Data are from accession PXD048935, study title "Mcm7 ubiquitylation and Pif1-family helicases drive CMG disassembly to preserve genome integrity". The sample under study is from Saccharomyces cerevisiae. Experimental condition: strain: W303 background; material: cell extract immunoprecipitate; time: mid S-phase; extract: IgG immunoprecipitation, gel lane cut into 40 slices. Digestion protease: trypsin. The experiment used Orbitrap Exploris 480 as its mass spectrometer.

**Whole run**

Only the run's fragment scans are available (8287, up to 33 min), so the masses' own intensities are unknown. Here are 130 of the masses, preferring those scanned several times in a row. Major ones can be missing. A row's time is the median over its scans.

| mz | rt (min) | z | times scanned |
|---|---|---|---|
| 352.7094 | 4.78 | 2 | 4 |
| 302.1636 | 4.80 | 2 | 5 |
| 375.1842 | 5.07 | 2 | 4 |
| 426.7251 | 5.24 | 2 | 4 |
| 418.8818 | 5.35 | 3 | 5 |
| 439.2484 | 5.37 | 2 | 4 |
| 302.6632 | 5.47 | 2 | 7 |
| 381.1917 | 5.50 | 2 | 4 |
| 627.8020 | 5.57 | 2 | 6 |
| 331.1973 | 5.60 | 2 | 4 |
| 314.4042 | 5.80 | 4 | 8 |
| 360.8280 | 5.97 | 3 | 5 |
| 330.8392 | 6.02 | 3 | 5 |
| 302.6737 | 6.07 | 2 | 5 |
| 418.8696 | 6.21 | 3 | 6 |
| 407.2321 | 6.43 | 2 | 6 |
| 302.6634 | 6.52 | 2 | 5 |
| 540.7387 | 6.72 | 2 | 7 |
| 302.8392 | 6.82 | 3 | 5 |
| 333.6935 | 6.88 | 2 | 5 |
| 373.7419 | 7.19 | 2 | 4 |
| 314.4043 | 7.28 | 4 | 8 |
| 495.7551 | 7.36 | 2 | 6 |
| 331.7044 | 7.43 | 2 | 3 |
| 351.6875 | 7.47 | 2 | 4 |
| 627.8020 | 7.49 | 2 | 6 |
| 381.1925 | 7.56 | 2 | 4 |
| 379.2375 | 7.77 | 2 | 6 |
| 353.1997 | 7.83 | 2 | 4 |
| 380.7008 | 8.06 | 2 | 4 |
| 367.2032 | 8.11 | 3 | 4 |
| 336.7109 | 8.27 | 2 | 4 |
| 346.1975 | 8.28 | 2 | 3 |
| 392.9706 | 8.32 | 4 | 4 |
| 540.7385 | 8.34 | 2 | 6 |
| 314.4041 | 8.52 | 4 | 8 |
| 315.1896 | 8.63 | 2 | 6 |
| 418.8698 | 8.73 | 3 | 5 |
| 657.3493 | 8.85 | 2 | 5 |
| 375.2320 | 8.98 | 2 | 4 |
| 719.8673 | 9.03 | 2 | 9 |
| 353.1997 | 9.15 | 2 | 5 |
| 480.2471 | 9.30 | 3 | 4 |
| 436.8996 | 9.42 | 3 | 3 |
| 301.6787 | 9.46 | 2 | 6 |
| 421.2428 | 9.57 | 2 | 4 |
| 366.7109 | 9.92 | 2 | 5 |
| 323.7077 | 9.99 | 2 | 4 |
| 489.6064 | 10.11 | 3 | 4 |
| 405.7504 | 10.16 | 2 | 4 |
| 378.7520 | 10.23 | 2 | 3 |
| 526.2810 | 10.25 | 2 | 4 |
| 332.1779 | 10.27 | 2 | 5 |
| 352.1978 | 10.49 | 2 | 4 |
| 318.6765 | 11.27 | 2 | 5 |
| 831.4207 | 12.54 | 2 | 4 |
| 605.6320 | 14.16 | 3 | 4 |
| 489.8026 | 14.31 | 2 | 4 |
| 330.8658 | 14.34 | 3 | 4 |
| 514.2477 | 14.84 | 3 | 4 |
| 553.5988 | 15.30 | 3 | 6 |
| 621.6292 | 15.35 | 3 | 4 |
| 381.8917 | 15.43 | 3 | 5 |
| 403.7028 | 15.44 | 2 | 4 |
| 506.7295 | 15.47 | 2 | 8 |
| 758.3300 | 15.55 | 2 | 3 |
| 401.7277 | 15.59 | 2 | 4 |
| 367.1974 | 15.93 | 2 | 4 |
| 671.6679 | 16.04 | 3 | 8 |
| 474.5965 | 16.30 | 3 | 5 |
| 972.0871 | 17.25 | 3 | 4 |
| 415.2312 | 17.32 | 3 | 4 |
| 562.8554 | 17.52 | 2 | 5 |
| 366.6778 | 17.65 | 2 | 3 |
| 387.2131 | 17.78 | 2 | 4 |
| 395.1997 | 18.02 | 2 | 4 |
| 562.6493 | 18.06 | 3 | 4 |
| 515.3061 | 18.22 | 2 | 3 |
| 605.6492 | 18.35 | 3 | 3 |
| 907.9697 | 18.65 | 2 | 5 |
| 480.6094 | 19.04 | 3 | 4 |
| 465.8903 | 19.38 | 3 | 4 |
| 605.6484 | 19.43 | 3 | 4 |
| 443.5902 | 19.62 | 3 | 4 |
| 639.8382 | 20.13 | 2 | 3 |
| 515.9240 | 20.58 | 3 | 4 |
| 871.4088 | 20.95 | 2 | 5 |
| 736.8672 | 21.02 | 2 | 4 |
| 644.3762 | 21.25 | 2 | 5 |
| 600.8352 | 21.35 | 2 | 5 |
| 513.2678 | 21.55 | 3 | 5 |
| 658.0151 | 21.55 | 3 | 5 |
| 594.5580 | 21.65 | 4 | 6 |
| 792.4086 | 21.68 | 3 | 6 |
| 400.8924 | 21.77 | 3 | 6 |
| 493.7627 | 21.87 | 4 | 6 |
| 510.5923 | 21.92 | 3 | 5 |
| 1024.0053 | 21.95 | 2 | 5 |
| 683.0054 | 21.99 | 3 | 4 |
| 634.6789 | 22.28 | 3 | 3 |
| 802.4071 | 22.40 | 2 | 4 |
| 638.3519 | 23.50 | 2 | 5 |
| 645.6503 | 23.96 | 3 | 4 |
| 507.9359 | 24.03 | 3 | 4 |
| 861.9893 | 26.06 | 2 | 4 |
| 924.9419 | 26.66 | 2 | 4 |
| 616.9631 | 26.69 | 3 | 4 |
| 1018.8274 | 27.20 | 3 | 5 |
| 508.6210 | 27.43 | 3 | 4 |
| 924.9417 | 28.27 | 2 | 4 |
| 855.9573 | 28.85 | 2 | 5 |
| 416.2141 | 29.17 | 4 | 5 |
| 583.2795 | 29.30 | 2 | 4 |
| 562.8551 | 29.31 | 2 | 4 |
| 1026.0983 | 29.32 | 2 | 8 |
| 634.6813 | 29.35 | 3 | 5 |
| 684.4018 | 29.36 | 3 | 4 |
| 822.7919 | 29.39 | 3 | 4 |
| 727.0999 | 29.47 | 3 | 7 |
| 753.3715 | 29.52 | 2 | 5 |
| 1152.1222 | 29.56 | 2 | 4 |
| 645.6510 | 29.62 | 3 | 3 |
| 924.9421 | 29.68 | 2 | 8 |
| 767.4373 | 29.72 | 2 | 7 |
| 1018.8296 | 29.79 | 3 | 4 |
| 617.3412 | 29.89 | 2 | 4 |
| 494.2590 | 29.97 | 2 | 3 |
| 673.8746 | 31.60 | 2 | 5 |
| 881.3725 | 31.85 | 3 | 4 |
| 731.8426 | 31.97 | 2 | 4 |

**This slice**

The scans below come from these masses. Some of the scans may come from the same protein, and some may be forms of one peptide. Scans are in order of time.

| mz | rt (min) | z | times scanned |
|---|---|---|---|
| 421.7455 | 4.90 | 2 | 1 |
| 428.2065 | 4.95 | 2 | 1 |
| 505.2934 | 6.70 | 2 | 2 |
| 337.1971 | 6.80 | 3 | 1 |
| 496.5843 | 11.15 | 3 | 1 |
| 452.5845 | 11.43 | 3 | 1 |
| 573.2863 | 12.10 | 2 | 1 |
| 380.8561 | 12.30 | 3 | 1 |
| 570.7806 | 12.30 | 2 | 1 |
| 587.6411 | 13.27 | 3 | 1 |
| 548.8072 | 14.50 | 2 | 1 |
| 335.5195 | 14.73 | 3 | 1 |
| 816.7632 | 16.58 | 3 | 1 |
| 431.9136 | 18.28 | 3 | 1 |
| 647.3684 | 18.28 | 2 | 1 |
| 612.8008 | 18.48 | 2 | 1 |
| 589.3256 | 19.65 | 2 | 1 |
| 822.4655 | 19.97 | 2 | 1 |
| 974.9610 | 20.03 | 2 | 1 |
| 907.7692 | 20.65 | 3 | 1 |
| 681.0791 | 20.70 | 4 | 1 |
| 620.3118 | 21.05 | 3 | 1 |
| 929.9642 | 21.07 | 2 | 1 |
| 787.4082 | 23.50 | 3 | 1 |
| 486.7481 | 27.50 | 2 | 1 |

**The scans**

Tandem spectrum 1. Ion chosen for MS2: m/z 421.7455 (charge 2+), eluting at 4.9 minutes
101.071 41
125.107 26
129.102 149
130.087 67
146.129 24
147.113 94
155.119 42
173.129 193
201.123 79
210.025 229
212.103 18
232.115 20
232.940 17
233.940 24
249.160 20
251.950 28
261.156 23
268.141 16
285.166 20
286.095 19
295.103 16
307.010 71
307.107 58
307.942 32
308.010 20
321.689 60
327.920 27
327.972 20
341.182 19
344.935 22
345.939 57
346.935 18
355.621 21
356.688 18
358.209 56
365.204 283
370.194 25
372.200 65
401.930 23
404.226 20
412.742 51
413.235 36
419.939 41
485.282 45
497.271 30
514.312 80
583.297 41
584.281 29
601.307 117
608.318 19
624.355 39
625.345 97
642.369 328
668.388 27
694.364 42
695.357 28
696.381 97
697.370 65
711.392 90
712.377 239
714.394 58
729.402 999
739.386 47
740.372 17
Peaks accounted for:
mz,ion
147.113,y1 +K
261.156,y2 +N
358.209,y3 +P
514.312,y4 +R
642.369,y5 +Q
321.689,y5^2
729.402,y6 +S
365.204,y6^2
201.123,b2 +LS
485.282,b4 +QR
696.381,b6 +PN
129.102,y1-H2O
130.087,y1-NH3
341.182,y3-NH3
625.345,y5-NH3
711.392,y6-H2O
712.377,y6-NH3
356.688,y6-NH3^2
173.129,a2
668.388,a6
412.742,parent-H2O^2
413.235,parent-NH3^2
212.103,int. PN
285.166,int. QR
372.200,int. SQR
101.071,immonium Q
Likeliest peptide: LSQRPNK
Certainty: 99%
Not ruled out: nothing close

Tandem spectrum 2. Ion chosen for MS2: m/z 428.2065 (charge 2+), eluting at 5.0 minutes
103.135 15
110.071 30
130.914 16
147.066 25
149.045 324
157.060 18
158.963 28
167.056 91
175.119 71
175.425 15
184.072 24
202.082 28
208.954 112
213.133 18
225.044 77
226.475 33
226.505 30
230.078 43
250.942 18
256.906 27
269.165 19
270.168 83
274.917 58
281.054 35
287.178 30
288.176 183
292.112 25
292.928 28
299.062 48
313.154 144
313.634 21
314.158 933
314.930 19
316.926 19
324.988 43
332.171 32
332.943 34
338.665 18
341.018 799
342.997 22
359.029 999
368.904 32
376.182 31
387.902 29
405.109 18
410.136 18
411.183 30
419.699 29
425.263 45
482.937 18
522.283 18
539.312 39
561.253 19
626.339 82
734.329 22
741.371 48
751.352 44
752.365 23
Peaks accounted for:
mz,ion
175.119,y1 +R
425.263,y3 +LH
539.312,y4 +N
626.339,y5 +S
741.371,y6 +D
230.078,b2 +ND
522.283,y4-NH3
202.082,a2
419.699,parent-NH3^2
110.071,immonium H
Likeliest peptide: NDSNLHR
Certainty: 90%
Not ruled out: nothing close

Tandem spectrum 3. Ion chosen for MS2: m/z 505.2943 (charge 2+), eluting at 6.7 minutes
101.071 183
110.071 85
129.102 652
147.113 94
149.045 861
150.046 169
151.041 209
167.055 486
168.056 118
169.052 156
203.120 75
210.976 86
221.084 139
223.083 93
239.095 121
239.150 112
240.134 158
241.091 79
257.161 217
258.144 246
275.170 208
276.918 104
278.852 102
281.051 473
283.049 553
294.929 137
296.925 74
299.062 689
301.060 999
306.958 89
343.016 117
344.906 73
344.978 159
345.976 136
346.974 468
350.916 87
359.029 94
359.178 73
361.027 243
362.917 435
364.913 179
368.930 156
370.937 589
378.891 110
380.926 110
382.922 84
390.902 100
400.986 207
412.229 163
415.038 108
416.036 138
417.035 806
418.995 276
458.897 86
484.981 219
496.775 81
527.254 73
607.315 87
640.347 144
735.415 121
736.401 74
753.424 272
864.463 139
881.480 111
Peaks accounted for:
mz,ion
147.113,y1 +K
275.170,y2 +Q
412.229,y3 +H
527.254,y4 +D
640.347,y5 +L
753.424,y6 +I
881.480,y7 +Q
257.161,b2 +KQ
735.415,b6
129.102,y1-H2O
258.144,y2-NH3
736.401,y6-NH3
864.463,y7-NH3
239.150,b2-H2O
240.134,b2-NH3
496.775,parent-NH3^2
101.071,immonium Q
110.071,immonium H
Likeliest peptide: KQILDHQK
Certainty: 99%
Not ruled out: nothing close

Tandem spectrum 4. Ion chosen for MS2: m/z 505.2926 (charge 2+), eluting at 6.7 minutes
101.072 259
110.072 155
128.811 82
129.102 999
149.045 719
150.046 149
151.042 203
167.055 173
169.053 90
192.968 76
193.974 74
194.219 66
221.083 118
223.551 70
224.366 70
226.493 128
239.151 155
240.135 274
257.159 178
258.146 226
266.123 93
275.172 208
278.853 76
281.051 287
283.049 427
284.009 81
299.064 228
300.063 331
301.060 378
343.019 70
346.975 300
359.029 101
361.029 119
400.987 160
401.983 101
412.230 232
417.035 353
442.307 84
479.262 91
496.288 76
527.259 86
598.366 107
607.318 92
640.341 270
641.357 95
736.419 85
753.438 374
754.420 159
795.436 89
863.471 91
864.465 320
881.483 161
The same precursor as scan 3 and at about the same time. Recurring here: scan 3's b2, y2, y3, y4, y5, y6 and y7.
Peaks accounted for:
mz,ion
275.172,y2 +QK
412.230,y3 +H
527.259,y4 +D
640.341,y5 +L
753.438,y6 +I
881.483,y7 +Q
257.159,b2 +KQ
598.366,b5 +ILD
863.471,b7 +HQ
129.102,y1-H2O
258.146,y2-NH3
864.465,y7-NH3
239.151,b2-H2O
240.135,b2-NH3
496.288,parent-H2O^2
479.262,int. ILDH
101.072,immonium Q
110.072,immonium H
Likeliest peptide: KQILDHQK
Certainty: 99%
Not ruled out: nothing close

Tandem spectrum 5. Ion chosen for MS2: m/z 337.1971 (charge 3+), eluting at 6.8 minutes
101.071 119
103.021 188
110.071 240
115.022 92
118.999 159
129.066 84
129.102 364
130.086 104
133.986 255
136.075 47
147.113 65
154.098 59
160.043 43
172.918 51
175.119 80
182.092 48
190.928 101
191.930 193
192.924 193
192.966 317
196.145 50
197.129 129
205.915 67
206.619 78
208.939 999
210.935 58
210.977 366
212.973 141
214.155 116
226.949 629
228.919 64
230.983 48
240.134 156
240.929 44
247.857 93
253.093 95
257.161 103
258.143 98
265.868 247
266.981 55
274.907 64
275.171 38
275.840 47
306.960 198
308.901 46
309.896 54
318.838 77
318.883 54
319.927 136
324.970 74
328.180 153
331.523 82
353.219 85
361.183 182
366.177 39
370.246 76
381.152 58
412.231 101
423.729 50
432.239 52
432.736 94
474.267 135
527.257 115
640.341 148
Same neutral mass as scan 4, at another charge and at about the same time. Shared peaks include scan 4's b2, y2, y3, y4 and y5.
Peaks accounted for:
mz,ion
147.113,y1 +K
275.171,y2 +Q
412.231,y3 +H
206.619,y3^2
527.257,y4 +D
640.341,y5 +L
257.161,b2 +KQ
370.246,b3 +I
432.239,b7^2
129.102,y1-H2O
130.086,y1-NH3
258.143,y2-NH3
432.736,y7-NH3^2
240.134,b2-NH3
353.219,b3-NH3
423.729,b7-NH3^2
331.523,parent-NH3^3
101.071,immonium Q
110.071,immonium H
Likeliest peptide: KQILDHQK
Certainty: 99%
Not ruled out: nothing close

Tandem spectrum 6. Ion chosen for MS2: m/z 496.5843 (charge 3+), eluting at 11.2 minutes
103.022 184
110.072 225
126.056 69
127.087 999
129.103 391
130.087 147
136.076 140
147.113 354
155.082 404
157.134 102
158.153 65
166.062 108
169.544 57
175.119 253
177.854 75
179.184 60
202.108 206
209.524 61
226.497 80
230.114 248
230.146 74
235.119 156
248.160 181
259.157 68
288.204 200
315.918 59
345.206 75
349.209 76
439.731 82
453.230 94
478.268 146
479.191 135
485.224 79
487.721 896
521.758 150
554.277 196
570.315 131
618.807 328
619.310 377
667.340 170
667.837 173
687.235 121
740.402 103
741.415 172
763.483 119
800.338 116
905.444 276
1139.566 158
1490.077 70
Peaks accounted for:
mz,ion
147.113,y1 +K
905.444,y8
453.230,y8^2
521.758,y9^2 +H
1139.566,y10 +P
618.807,y11^2 +P
667.340,y12^2 +P
155.082,b2 +GP
129.103,y1-H2O
130.087,y1-NH3
127.087,a2
110.072,immonium H
136.076,immonium Y
619.310,y11^2 13C
667.837,y12^2 13C
Likeliest peptide: GPPPPHPQQANGYK
Certainty: 90%
Not ruled out: nothing close

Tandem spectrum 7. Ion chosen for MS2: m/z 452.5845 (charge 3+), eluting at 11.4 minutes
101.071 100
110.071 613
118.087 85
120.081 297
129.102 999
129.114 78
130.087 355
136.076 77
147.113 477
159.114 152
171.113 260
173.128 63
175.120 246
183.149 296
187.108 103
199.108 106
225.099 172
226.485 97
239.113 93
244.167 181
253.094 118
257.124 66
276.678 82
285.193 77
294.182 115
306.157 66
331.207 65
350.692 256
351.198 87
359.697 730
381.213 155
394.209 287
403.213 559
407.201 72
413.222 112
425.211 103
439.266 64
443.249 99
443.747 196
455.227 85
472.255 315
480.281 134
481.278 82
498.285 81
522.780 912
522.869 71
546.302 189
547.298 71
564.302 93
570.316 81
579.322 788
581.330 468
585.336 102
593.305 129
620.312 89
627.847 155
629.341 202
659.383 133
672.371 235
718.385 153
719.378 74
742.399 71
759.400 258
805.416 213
Peaks accounted for:
mz,ion
175.120,y1 +R
629.341,y6
472.255,y9^2 +TGR
522.780,y10^2 +T
579.322,y11^2 +L
627.847,y12^2 +P
199.108,b2 +TP
413.222,y8-NH3^2
570.316,y11-H2O^2
294.182,b3-H2O
171.113,a2
455.227,int. PGATQ
101.071,immonium Q
129.114,immonium R
Likeliest peptide: TPLTTGRPGATQR
Certainty: 95%
Not ruled out: nothing close

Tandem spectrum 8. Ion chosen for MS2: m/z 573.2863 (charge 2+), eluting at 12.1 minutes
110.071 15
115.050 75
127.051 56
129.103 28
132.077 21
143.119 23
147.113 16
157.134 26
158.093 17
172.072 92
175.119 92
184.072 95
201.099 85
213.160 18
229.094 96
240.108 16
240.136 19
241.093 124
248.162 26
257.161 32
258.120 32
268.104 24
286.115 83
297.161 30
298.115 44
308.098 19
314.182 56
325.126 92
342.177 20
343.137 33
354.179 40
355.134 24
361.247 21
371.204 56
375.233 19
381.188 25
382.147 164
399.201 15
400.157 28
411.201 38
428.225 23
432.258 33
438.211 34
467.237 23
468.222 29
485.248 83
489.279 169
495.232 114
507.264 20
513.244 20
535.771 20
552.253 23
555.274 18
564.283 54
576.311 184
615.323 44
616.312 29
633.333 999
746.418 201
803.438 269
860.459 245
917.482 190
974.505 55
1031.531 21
Peaks accounted for: none made
Likeliest peptide: not identified

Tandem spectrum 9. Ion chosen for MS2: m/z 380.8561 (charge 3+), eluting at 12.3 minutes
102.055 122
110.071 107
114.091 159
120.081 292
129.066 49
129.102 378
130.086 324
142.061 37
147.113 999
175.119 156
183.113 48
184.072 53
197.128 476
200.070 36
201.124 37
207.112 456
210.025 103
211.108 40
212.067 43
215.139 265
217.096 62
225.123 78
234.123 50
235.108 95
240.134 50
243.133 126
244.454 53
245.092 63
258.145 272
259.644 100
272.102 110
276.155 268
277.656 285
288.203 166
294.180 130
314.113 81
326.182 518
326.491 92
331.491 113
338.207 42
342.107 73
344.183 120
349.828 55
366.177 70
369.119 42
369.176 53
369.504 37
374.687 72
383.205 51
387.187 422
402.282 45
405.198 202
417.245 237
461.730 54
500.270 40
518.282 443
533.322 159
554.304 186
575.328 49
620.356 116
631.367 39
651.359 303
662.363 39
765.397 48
Peaks accounted for:
mz,ion
175.119,y1 +R
288.203,y2 +I
417.245,y3 +E
554.304,y4 +H
277.656,y4^2
651.359,y5 +P
326.182,y5^2
765.397,y6 +N
383.205,y6^2
374.687,y6-NH3^2
212.067,b2-NH3
102.055,immonium E
110.071,immonium H
120.081,immonium F
Likeliest peptide: NNFNPHEIR
Certainty: 99%
Not ruled out: nothing close

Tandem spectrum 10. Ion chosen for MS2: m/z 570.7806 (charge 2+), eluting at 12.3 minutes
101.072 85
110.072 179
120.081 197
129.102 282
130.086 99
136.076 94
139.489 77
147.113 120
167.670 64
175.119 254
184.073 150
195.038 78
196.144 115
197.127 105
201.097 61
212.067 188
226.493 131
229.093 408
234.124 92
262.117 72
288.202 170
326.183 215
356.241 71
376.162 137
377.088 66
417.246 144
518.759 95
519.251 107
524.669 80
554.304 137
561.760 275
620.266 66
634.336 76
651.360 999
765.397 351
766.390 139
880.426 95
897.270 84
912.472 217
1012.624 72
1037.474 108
Same neutral mass as scan 9, at another charge and at about the same time. The peaks in common include scan 9's y1, y2, y3, y4, y5, y5^2 and y6.
Peaks accounted for:
mz,ion
175.119,y1 +R
288.202,y2 +I
417.246,y3 +E
554.304,y4 +H
651.360,y5 +P
326.183,y5^2
765.397,y6 +N
912.472,y7 +F
229.093,b2 +NN
376.162,b3 +F
634.336,y5-NH3
212.067,b2-NH3
201.097,a2
234.124,int. NF-CO
262.117,int. NF
110.072,immonium H
120.081,immonium F
Likeliest peptide: NNFNPHEIR
Certainty: 99%
Not ruled out: nothing close

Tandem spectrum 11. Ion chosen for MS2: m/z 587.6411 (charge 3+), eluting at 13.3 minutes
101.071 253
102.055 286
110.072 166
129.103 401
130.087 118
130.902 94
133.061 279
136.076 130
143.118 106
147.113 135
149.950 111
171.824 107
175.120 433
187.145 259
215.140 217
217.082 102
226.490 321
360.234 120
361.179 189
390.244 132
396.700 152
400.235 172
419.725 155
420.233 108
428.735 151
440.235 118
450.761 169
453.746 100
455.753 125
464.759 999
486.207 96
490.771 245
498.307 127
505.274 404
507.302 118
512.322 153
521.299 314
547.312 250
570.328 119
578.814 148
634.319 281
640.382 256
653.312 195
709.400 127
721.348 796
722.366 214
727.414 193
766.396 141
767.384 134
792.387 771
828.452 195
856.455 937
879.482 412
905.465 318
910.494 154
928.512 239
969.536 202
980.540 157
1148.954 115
Peaks accounted for:
mz,ion
175.120,y1 +R
390.244,y3 +SK
505.274,y4 +D
634.319,y5 +E
721.348,y6 +S
361.179,y6^2
792.387,y7 +A
396.700,y7^2
905.465,y8 +L
512.322,b4
640.382,b5 +Q
727.414,b6 +S
856.455,b7 +E
428.735,b7^2
969.536,b8 +L
709.400,b6-H2O
419.725,b7-H2O^2
217.082,int. SE
101.071,immonium Q
102.055,immonium E
Likeliest peptide: IREIQSELASEDSKR
Certainty: 99%
Not ruled out: nothing close

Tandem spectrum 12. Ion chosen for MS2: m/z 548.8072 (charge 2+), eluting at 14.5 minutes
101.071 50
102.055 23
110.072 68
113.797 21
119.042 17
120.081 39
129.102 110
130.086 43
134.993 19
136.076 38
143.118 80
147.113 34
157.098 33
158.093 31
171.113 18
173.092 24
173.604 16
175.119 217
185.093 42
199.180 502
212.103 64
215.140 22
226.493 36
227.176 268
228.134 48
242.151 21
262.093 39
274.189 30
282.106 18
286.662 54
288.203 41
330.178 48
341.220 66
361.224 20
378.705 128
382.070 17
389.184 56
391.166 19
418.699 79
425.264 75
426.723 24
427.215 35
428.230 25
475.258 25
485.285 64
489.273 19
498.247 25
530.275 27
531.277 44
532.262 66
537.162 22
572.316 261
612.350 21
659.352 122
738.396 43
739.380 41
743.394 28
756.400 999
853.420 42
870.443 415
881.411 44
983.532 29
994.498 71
Peaks accounted for:
mz,ion
175.119,y1 +R
274.189,y2 +V
361.224,y3 +S
475.258,y4 +N
572.316,y5 +P
286.662,y5^2
659.352,y6 +S
330.178,y6^2
756.400,y7 +P
378.705,y7^2
870.443,y8 +N
983.532,y9 +L
227.176,b2 +LL
341.220,b3 +N
158.093,y1-NH3
738.396,y7-H2O
739.380,y7-NH3
853.420,y8-NH3
426.723,y8-H2O^2
427.215,y8-NH3^2
199.180,a2
157.098,int. PS-CO
185.093,int. PS
212.103,int. NP
228.134,int. LN
Likeliest peptide: LLNPSPNSVR
Certainty: 99%
Not ruled out: nothing close

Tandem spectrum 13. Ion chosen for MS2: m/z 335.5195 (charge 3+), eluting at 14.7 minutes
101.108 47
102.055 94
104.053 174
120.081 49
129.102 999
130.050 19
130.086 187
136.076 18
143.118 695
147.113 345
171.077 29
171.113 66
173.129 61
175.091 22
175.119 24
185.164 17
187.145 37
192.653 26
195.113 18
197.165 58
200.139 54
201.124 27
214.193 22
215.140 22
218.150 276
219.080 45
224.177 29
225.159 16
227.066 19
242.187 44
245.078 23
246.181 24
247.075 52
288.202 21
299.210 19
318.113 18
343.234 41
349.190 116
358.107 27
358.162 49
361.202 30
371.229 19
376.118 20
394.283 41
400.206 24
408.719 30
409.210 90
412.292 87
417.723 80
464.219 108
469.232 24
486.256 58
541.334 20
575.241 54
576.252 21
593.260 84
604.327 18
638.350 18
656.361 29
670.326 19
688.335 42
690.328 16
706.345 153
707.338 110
Peaks accounted for:
mz,ion
147.113,y1 +K
218.150,y2 +A
349.190,y3 +M
464.219,y4 +D
593.260,y5 +E
706.345,y6 +L
417.723,y7^2 +K
171.113,b2 +GL
299.210,b3 +K
412.292,b4 +L
541.334,b5 +E
656.361,b6 +D
129.102,y1-H2O
130.086,y1-NH3
200.139,y2-H2O
201.124,y2-NH3
688.335,y6-H2O
408.719,y7-H2O^2
409.210,y7-NH3^2
394.283,b4-H2O
638.350,b6-H2O
143.118,a2
214.193,int. LK-CO
219.080,int. DM-CO
227.066,int. ED-H2O
242.187,int. LK
245.078,int. ED
247.075,int. DM
318.113,int. DMA
358.107,int. EDM-H2O
358.162,int. LED
371.229,int. KLE
376.118,int. EDM
486.256,int. KLED
101.108,immonium K
102.055,immonium E
104.053,immonium M
Likeliest peptide: GLKLEDMAK
Certainty: 99%
Not ruled out: nothing close

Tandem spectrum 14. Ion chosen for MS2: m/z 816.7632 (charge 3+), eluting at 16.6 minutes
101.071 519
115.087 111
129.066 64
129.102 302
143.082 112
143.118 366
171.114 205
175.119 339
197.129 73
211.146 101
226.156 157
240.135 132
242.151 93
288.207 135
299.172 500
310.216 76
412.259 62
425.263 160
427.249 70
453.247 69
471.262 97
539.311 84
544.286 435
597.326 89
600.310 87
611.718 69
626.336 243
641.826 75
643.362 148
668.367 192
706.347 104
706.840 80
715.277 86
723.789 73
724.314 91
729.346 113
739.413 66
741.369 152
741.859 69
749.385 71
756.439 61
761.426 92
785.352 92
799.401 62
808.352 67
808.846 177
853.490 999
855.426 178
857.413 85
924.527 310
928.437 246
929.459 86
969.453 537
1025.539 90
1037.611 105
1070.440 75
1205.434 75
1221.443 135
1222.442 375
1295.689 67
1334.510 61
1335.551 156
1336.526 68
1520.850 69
Peaks accounted for:
mz,ion
175.119,y1 +R
544.286,y5
643.362,y6 +V
756.439,y7 +L
853.490,y8 +P
427.249,y8^2
924.527,y9 +A
1037.611,y10 +I
1295.689,y12 +EE
1520.850,y14 +PK
143.082,b2 +AA
471.262,b5 +EKA
600.310,b6 +E
729.346,b7 +E
857.413,b8 +Q
928.437,b9 +A
641.826,b12^2 +PKE
706.347,b13^2 +E
626.336,y6-NH3
739.413,y7-NH3
453.247,b5-H2O
115.087,a2
310.216,int. PLV
597.326,int. PKEEI
668.367,int. PKEEIA
101.071,immonium Q
Likeliest peptide: AAEKAEEQAPKEEIAPLVPSANR
Certainty: 99%
Not ruled out: nothing close

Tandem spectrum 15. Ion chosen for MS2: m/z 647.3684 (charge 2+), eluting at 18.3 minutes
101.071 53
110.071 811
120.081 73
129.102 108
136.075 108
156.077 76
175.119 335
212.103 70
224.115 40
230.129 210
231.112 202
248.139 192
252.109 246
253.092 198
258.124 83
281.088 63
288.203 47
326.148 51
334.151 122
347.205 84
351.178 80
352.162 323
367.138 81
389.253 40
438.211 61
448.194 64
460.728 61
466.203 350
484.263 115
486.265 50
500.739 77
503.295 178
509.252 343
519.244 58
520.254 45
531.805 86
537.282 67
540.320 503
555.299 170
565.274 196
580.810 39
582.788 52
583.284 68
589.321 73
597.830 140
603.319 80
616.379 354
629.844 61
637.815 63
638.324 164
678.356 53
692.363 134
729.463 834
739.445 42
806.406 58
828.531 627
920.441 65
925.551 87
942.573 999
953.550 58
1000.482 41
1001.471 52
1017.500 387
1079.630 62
Peaks accounted for:
mz,ion
175.119,y1 +R
288.203,y2 +L
389.253,y3 +T
503.295,y4 +N
616.379,y5 +L
729.463,y6 +L
828.531,y7 +V
942.573,y8 +N
1079.630,y9 +H
540.320,y9^2
597.830,y10^2 +D
352.162,b3 +VDH
466.203,b4 +N
565.274,b5 +V
678.356,b6 +L
486.265,y4-NH3
925.551,y8-NH3
531.805,y9-NH3^2
589.321,y10-NH3^2
334.151,b3-H2O
448.194,b4-H2O
438.211,a4
537.282,a5
224.115,int. HN-CO
252.109,int. HN
253.092,int. DH
351.178,int. HNV
367.138,int. DHN
110.071,immonium H
Likeliest peptide: VDHNVLLNTLR
Certainty: 99%
Not ruled out: nothing close

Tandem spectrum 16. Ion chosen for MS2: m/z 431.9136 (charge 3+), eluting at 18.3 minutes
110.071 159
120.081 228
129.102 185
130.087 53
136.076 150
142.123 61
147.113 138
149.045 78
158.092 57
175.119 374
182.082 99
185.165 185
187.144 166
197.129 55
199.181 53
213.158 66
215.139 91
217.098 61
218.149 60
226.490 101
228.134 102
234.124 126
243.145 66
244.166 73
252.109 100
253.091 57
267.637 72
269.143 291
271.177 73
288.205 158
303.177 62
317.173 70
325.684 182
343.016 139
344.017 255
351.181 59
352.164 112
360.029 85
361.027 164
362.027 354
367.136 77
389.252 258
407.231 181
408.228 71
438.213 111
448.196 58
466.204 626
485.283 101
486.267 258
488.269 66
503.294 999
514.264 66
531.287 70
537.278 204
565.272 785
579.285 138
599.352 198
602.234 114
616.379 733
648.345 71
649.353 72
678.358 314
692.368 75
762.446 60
Same neutral mass as scan 15, at another charge and at about the same time. The peaks in common include that scan's b4, b5, b6, y1, y2, y3, y4 and y5.
Peaks accounted for:
mz,ion
175.119,y1 +R
288.205,y2 +L
389.252,y3 +T
503.294,y4 +N
616.379,y5 +L
352.164,b3 +VDH
466.204,b4 +N
565.272,b5 +V
678.358,b6 +L
158.092,y1-NH3
271.177,y2-NH3
485.283,y4-H2O
486.267,y4-NH3
243.145,y4-H2O^2
599.352,y5-NH3
448.196,b4-H2O
438.213,a4
537.278,a5
185.165,int. VL-CO
187.144,int. TL-CO
197.129,int. TL-H2O
213.158,int. VL
215.139,int. TL
228.134,int. LN
252.109,int. HN
351.181,int. HNV
367.136,int. DHN
110.071,immonium H
Likeliest peptide: VDHNVLLNTLR
Certainty: 99%
Not ruled out: nothing close

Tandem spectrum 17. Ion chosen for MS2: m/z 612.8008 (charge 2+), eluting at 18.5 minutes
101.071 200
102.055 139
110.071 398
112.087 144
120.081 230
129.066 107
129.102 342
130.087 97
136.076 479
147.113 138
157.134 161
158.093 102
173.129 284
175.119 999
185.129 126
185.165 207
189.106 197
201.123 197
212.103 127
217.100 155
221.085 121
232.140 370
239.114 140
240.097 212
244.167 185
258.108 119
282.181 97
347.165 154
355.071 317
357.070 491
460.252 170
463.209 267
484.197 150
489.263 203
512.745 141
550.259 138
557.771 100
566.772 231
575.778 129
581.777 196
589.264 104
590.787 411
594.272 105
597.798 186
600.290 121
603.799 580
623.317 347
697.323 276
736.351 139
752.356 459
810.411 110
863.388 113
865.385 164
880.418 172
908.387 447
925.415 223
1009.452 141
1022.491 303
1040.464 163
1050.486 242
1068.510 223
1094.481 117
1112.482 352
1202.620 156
Peaks accounted for:
mz,ion
175.119,y1 +R
550.259,y5
697.323,y6 +F
810.411,y7 +L
1040.464,y9 +DD
185.129,b2 +LA
158.093,y1-NH3
1094.481,y10-NH3
157.134,a2
112.087,immonium R-NH3
120.081,immonium F
Likeliest peptide: LADDLFSNSSR
Certainty: 65%
Not ruled out: something else, 35%

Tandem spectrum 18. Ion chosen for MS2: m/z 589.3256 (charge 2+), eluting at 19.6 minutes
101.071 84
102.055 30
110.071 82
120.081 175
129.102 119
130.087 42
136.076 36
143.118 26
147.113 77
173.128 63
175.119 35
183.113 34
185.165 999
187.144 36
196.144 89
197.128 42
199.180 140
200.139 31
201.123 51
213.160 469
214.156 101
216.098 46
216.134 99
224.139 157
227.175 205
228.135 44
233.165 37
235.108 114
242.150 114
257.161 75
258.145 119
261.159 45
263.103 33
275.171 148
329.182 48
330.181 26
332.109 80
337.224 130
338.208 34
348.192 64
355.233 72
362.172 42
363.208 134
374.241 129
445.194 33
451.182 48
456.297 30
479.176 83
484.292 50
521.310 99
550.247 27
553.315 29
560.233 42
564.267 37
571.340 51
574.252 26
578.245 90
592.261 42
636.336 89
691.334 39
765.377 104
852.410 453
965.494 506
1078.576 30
Peaks accounted for:
mz,ion
147.113,y1 +K
275.171,y2 +Q
374.241,y3 +V
521.310,y4 +F
636.336,y5 +D
765.377,y6 +E
852.410,y7 +S
965.494,y8 +I
1078.576,y9 +I
213.160,b2 +VI
129.102,y1-H2O
130.087,y1-NH3
257.161,y2-H2O
258.145,y2-NH3
185.165,a2
173.128,int. IS-CO
183.113,int. IS-H2O
199.180,int. II-CO
200.139,int. VQ-CO
201.123,int. IS
227.175,int. II
228.135,int. VQ
235.108,int. DF-CO
263.103,int. DF
332.109,int. SED
362.172,int. DFV
445.194,int. ISED
479.176,int. SEDF
101.071,immonium Q
102.055,immonium E
120.081,immonium F
Likeliest peptide: VIISEDFVQK
Certainty: 99%
Not ruled out: nothing close

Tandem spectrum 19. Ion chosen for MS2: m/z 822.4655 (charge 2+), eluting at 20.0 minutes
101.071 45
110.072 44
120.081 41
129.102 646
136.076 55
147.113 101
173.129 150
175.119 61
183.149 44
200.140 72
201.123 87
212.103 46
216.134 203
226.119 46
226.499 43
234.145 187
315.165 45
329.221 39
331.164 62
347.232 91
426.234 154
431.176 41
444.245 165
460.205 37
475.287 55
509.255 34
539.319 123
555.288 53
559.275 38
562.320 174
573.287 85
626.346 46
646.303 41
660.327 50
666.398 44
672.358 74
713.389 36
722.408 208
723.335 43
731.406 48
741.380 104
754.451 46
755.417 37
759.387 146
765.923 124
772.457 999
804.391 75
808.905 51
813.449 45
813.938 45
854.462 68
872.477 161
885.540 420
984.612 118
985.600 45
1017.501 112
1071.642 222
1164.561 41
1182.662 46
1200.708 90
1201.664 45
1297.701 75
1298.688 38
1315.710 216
Peaks accounted for:
mz,ion
147.113,y1 +K
234.145,y2 +S
347.232,y3 +L
475.287,y4 +Q
562.320,y5 +S
772.457,y7 +PI
885.540,y8 +L
984.612,y9 +V
1071.642,y10 +S
1315.710,y12 +DE
722.408,y13^2 +K
765.923,y14^2 +S
201.123,b2 +LS
329.221,b3 +K
444.245,b4 +D
573.287,b5 +E
660.327,b6 +S
759.387,b7 +V
872.477,b8 +L
1297.701,b12
129.102,y1-H2O
216.134,y2-H2O
754.451,y7-H2O
1182.662,y11-H2O
1298.688,y12-NH3
426.234,b4-H2O
741.380,b7-H2O
854.462,b8-H2O
173.129,a2
331.164,int. SKD
431.176,int. DESV
460.205,int. SKDE
539.319,int. PISQL
101.071,immonium Q
Likeliest peptide: LSKDESVLPISQLSK
Certainty: 99%
Not ruled out: nothing close

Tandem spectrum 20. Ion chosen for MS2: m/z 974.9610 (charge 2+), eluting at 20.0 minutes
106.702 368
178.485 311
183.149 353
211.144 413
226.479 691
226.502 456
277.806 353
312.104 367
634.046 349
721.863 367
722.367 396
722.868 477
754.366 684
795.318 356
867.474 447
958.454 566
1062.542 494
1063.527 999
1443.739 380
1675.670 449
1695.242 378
Peaks accounted for: none made
Likeliest peptide: none found

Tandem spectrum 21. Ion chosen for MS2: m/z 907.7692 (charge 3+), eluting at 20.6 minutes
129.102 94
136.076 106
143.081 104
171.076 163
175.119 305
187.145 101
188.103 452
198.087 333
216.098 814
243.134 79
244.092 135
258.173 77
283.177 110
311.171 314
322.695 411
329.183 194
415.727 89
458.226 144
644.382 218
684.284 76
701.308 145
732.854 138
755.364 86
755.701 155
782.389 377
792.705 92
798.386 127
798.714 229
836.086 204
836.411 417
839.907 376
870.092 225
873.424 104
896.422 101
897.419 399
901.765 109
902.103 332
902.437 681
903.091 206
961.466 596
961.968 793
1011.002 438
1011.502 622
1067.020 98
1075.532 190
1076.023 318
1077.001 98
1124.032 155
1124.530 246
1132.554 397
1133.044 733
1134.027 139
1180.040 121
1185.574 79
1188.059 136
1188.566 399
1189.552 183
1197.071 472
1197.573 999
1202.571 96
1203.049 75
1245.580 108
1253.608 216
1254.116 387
Peaks accounted for:
mz,ion
175.119,y1 +R
258.173,y4^2 +AIR
644.382,y5 +E
322.695,y5^2
415.727,y7^2 +AD
1202.571,y10 +NEE
732.854,y12^2 +YV
782.389,y13^2 +V
839.907,y14^2 +D
897.419,y15^2 +D
961.466,y16^2 +K
1011.002,y17^2 +V
1075.532,y18^2 +E
1132.554,y19^2 +N
1197.071,y20^2 +E
1253.608,y21^2 +I
216.098,b2 +NT
329.183,b3 +I
458.226,b4 +E
701.308,b6 +NE
1067.020,y18-NH3^2
1124.032,y19-NH3^2
1188.059,y20-H2O^2
1188.566,y20-NH3^2
198.087,b2-H2O
311.171,b3-H2O
684.284,b6-NH3
188.103,a2
901.765,parent-H2O^3
902.103,parent-NH3^3
243.134,int. IE
244.092,int. EN
136.076,immonium Y
902.437,parent-NH3^3 13C
961.968,y16^2 13C
1011.502,y17^2 13C
1124.530,y19-NH3^2 13C
1197.573,y20^2 13C
1254.116,y21^2 13C
Likeliest peptide: NTIENEVKDDVYVNEEADEAIRR
Certainty: 99%
Not ruled out: nothing close

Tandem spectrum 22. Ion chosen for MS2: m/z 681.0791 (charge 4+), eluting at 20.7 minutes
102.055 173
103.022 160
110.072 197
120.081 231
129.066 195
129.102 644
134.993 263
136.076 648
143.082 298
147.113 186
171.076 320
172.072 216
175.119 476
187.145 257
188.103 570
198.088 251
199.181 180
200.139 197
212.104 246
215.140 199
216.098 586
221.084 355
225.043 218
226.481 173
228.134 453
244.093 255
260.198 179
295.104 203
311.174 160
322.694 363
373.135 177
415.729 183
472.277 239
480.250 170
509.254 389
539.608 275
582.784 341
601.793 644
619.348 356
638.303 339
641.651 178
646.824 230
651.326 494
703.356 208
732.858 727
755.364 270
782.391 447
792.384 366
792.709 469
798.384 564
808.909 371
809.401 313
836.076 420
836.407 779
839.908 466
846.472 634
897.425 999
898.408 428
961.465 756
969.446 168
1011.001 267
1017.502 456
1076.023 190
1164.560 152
Same neutral mass as scan 21, at another charge and at about the same time. Recurring here: that scan's y5^2, y7^2, y12^2, y13^2, y14^2, y15^2, y16^2 and y17^2.
Peaks accounted for:
mz,ion
175.119,y1 +R
322.694,y5^2
415.729,y7^2 +AD
480.250,y8^2 +E
601.793,y10^2 +NE
651.326,y11^2 +V
732.858,y12^2 +Y
782.391,y13^2 +V
839.908,y14^2 +D
897.425,y15^2 +D
961.465,y16^2 +K
1011.001,y17^2 +V
755.364,y19^3 +NE
798.384,y20^3 +E
836.076,y21^3 +I
216.098,b2 +NT
198.088,b2-H2O
311.174,b3-H2O
188.103,a2
187.145,int. TI-CO
215.140,int. TI
244.093,int. EN
373.135,int. ENE
102.055,immonium E
136.076,immonium Y
836.407,y21^3 13C
Likeliest peptide: NTIENEVKDDVYVNEEADEAIRR
Certainty: 99%
Not ruled out: nothing close

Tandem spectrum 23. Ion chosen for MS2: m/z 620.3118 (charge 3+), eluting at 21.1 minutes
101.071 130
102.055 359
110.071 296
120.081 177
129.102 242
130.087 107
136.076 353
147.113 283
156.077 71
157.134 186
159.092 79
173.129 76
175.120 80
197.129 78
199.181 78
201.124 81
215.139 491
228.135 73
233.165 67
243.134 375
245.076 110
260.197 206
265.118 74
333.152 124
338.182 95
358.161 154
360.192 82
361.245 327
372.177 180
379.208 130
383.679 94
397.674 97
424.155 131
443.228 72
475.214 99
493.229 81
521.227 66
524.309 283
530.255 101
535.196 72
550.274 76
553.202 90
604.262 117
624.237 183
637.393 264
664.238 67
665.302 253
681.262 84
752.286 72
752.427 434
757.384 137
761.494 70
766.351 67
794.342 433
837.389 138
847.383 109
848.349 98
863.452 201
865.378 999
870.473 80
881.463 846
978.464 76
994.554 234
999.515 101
Peaks accounted for:
mz,ion
147.113,y1 +K
260.197,y2 +L
361.245,y3 +T
524.309,y4 +Y
637.393,y5 +L
752.427,y6 +D
881.463,y7 +E
994.554,y8 +I
379.208,b3 +IQH
550.274,b5 +GN
665.302,b6 +D
333.152,b6^2
794.342,b7 +E
397.674,b7^2
865.378,b8 +A
978.464,b9 +I
129.102,y1-H2O
130.087,y1-NH3
863.452,y7-H2O
848.349,b8-NH3
766.351,a7
837.389,a8
197.129,int. TL-H2O
215.139,int. TL
243.134,int. IE
245.076,int. DE
265.118,int. YT
358.161,int. IED
424.155,int. HGND
493.229,int. DLYT
521.227,int. EDLY
101.071,immonium Q
102.055,immonium E
110.071,immonium H
136.076,immonium Y
Likeliest peptide: IQHGNDEAIEDLYTLK
Certainty: 99%
Not ruled out: nothing close

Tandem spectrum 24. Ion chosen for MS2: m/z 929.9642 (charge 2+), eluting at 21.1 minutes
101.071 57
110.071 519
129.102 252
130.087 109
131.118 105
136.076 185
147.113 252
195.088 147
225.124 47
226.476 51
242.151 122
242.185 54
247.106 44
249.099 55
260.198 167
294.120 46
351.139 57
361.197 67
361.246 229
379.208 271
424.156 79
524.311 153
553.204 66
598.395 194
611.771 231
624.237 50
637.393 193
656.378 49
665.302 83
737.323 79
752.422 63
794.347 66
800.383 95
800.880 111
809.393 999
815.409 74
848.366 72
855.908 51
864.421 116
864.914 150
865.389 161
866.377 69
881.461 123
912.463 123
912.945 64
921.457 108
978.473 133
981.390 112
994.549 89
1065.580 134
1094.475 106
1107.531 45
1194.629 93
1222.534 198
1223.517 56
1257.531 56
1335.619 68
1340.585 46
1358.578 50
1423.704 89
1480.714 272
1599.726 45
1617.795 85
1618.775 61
Same neutral mass as scan 23, at another charge and at about the same time. Shared peaks include that scan's y1, y2, y3, y4, y5, y6, y7 and y8.
Peaks accounted for:
mz,ion
147.113,y1 +K
260.198,y2 +L
361.246,y3 +T
524.311,y4 +Y
637.393,y5 +L
752.422,y6 +D
881.461,y7 +E
994.549,y8 +I
1065.580,y9 +A
1194.629,y10 +E
1423.704,y12 +ND
1480.714,y13 +G
1617.795,y14 +H
809.393,y14^2
242.151,b2 +IQ
379.208,b3 +H
665.302,b6 +GND
794.347,b7 +E
865.389,b8 +A
978.473,b9 +I
1222.534,b11 +ED
611.771,b11^2
1335.619,b12 +L
1599.726,b14 +YT
800.383,b14^2
129.102,y1-H2O
130.087,y1-NH3
242.185,y2-H2O
800.880,y14-NH3^2
864.914,y15-NH3^2
225.124,b2-NH3
361.197,b3-H2O
848.366,b8-NH3
921.457,parent-NH3^2
195.088,int. HG
424.156,int. HGND
101.071,immonium Q
110.071,immonium H
136.076,immonium Y
Likeliest peptide: IQHGNDEAIEDLYTLK
Certainty: 99%
Not ruled out: nothing close

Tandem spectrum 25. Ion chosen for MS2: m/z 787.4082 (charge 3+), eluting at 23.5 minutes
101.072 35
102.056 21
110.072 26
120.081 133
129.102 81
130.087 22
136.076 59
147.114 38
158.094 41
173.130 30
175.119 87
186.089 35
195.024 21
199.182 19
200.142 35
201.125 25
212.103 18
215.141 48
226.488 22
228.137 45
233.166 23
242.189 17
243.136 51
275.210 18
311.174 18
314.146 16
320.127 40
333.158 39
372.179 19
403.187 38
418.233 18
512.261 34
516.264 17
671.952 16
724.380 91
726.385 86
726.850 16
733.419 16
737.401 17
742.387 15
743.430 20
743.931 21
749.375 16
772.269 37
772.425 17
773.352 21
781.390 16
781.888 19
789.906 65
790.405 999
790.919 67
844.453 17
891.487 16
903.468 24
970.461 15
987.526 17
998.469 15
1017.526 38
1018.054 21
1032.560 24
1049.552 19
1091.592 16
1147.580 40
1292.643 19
Peaks accounted for: none made
Likeliest peptide: no confident match

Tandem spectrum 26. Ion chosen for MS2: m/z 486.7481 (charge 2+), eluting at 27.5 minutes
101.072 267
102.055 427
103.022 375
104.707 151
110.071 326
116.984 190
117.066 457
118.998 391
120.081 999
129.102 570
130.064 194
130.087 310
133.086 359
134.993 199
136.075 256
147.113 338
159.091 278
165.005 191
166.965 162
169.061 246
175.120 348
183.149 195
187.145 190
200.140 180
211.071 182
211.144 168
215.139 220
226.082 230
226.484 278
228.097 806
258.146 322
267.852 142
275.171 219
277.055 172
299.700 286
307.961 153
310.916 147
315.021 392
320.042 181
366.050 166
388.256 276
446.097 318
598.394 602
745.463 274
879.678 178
Peaks accounted for: none made
Likeliest peptide: unknown

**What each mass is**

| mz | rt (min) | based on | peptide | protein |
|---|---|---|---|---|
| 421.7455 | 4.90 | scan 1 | LSQRPNK | MRC1 |
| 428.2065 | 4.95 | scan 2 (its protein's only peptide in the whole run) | NDSNLHR | SCC2 (rests on one peptide) |
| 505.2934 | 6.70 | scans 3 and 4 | KQILDHQK | MRC1 |
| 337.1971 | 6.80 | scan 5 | KQILDHQK | MRC1 |
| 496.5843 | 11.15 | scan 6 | GPPPPHPQQANGYK | TIF4632 |
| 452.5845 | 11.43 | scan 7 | TPLTTGRPGATQR | MRC1 |
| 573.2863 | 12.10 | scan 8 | unlabelled | - |
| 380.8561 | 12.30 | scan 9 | NNFNPHEIR | MRC1 |
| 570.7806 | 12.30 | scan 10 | NNFNPHEIR | MRC1 |
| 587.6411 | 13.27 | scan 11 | IREIQSELASEDSKR | MRC1 |
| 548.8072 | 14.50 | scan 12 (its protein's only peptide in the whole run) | LLNPSPNSVR | BAS1 (rests on one peptide) |
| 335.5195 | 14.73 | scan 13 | GLKLEDMAK | MRC1 |
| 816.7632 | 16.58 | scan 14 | AAEKAEEQAPKEEIAPLVPSANR | TIF4632 |
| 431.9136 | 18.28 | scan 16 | VDHNVLLNTLR | MRC1 |
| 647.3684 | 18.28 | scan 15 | VDHNVLLNTLR | MRC1 |
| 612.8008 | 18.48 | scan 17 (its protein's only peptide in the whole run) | LADDLFSNSSR (uncertain) | YBR225W, if the peptide is right (rests on one peptide) |
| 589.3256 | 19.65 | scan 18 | VIISEDFVQK | MRC1 |
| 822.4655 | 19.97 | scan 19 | LSKDESVLPISQLSK | MRC1 |
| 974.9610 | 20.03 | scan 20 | unlabelled | - |
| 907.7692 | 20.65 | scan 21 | NTIENEVKDDVYVNEEADEAIRR | MRC1 |
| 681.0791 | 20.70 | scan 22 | NTIENEVKDDVYVNEEADEAIRR | MRC1 |
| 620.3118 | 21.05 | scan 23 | IQHGNDEAIEDLYTLK | MRC1 |
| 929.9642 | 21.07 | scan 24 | IQHGNDEAIEDLYTLK | MRC1 |
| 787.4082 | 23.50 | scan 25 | unlabelled | - |
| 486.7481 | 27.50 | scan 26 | unlabelled | - |

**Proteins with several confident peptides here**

- Scans 1, 3, 4, 5, 7, 9, 10, 11, 13, 15, 16, 18, 19, 21, 22, 23 and 24: 11 peptides of Mediator of replication checkpoint protein 1 (MRC1, P25588). These scans cover residues 169-181, 291-305, 424-438, 455-461, 467-477, 482-489, 496-504, 664-686, 758-766, 908-917 and 939-954 of its 1096 residues.
- Scans 6 and 14: 2 peptides of Eukaryotic initiation factor 4F subunit p130 (TIF4632, P39936). These scans cover residues 6-19 and 516-538 of its 914 residues.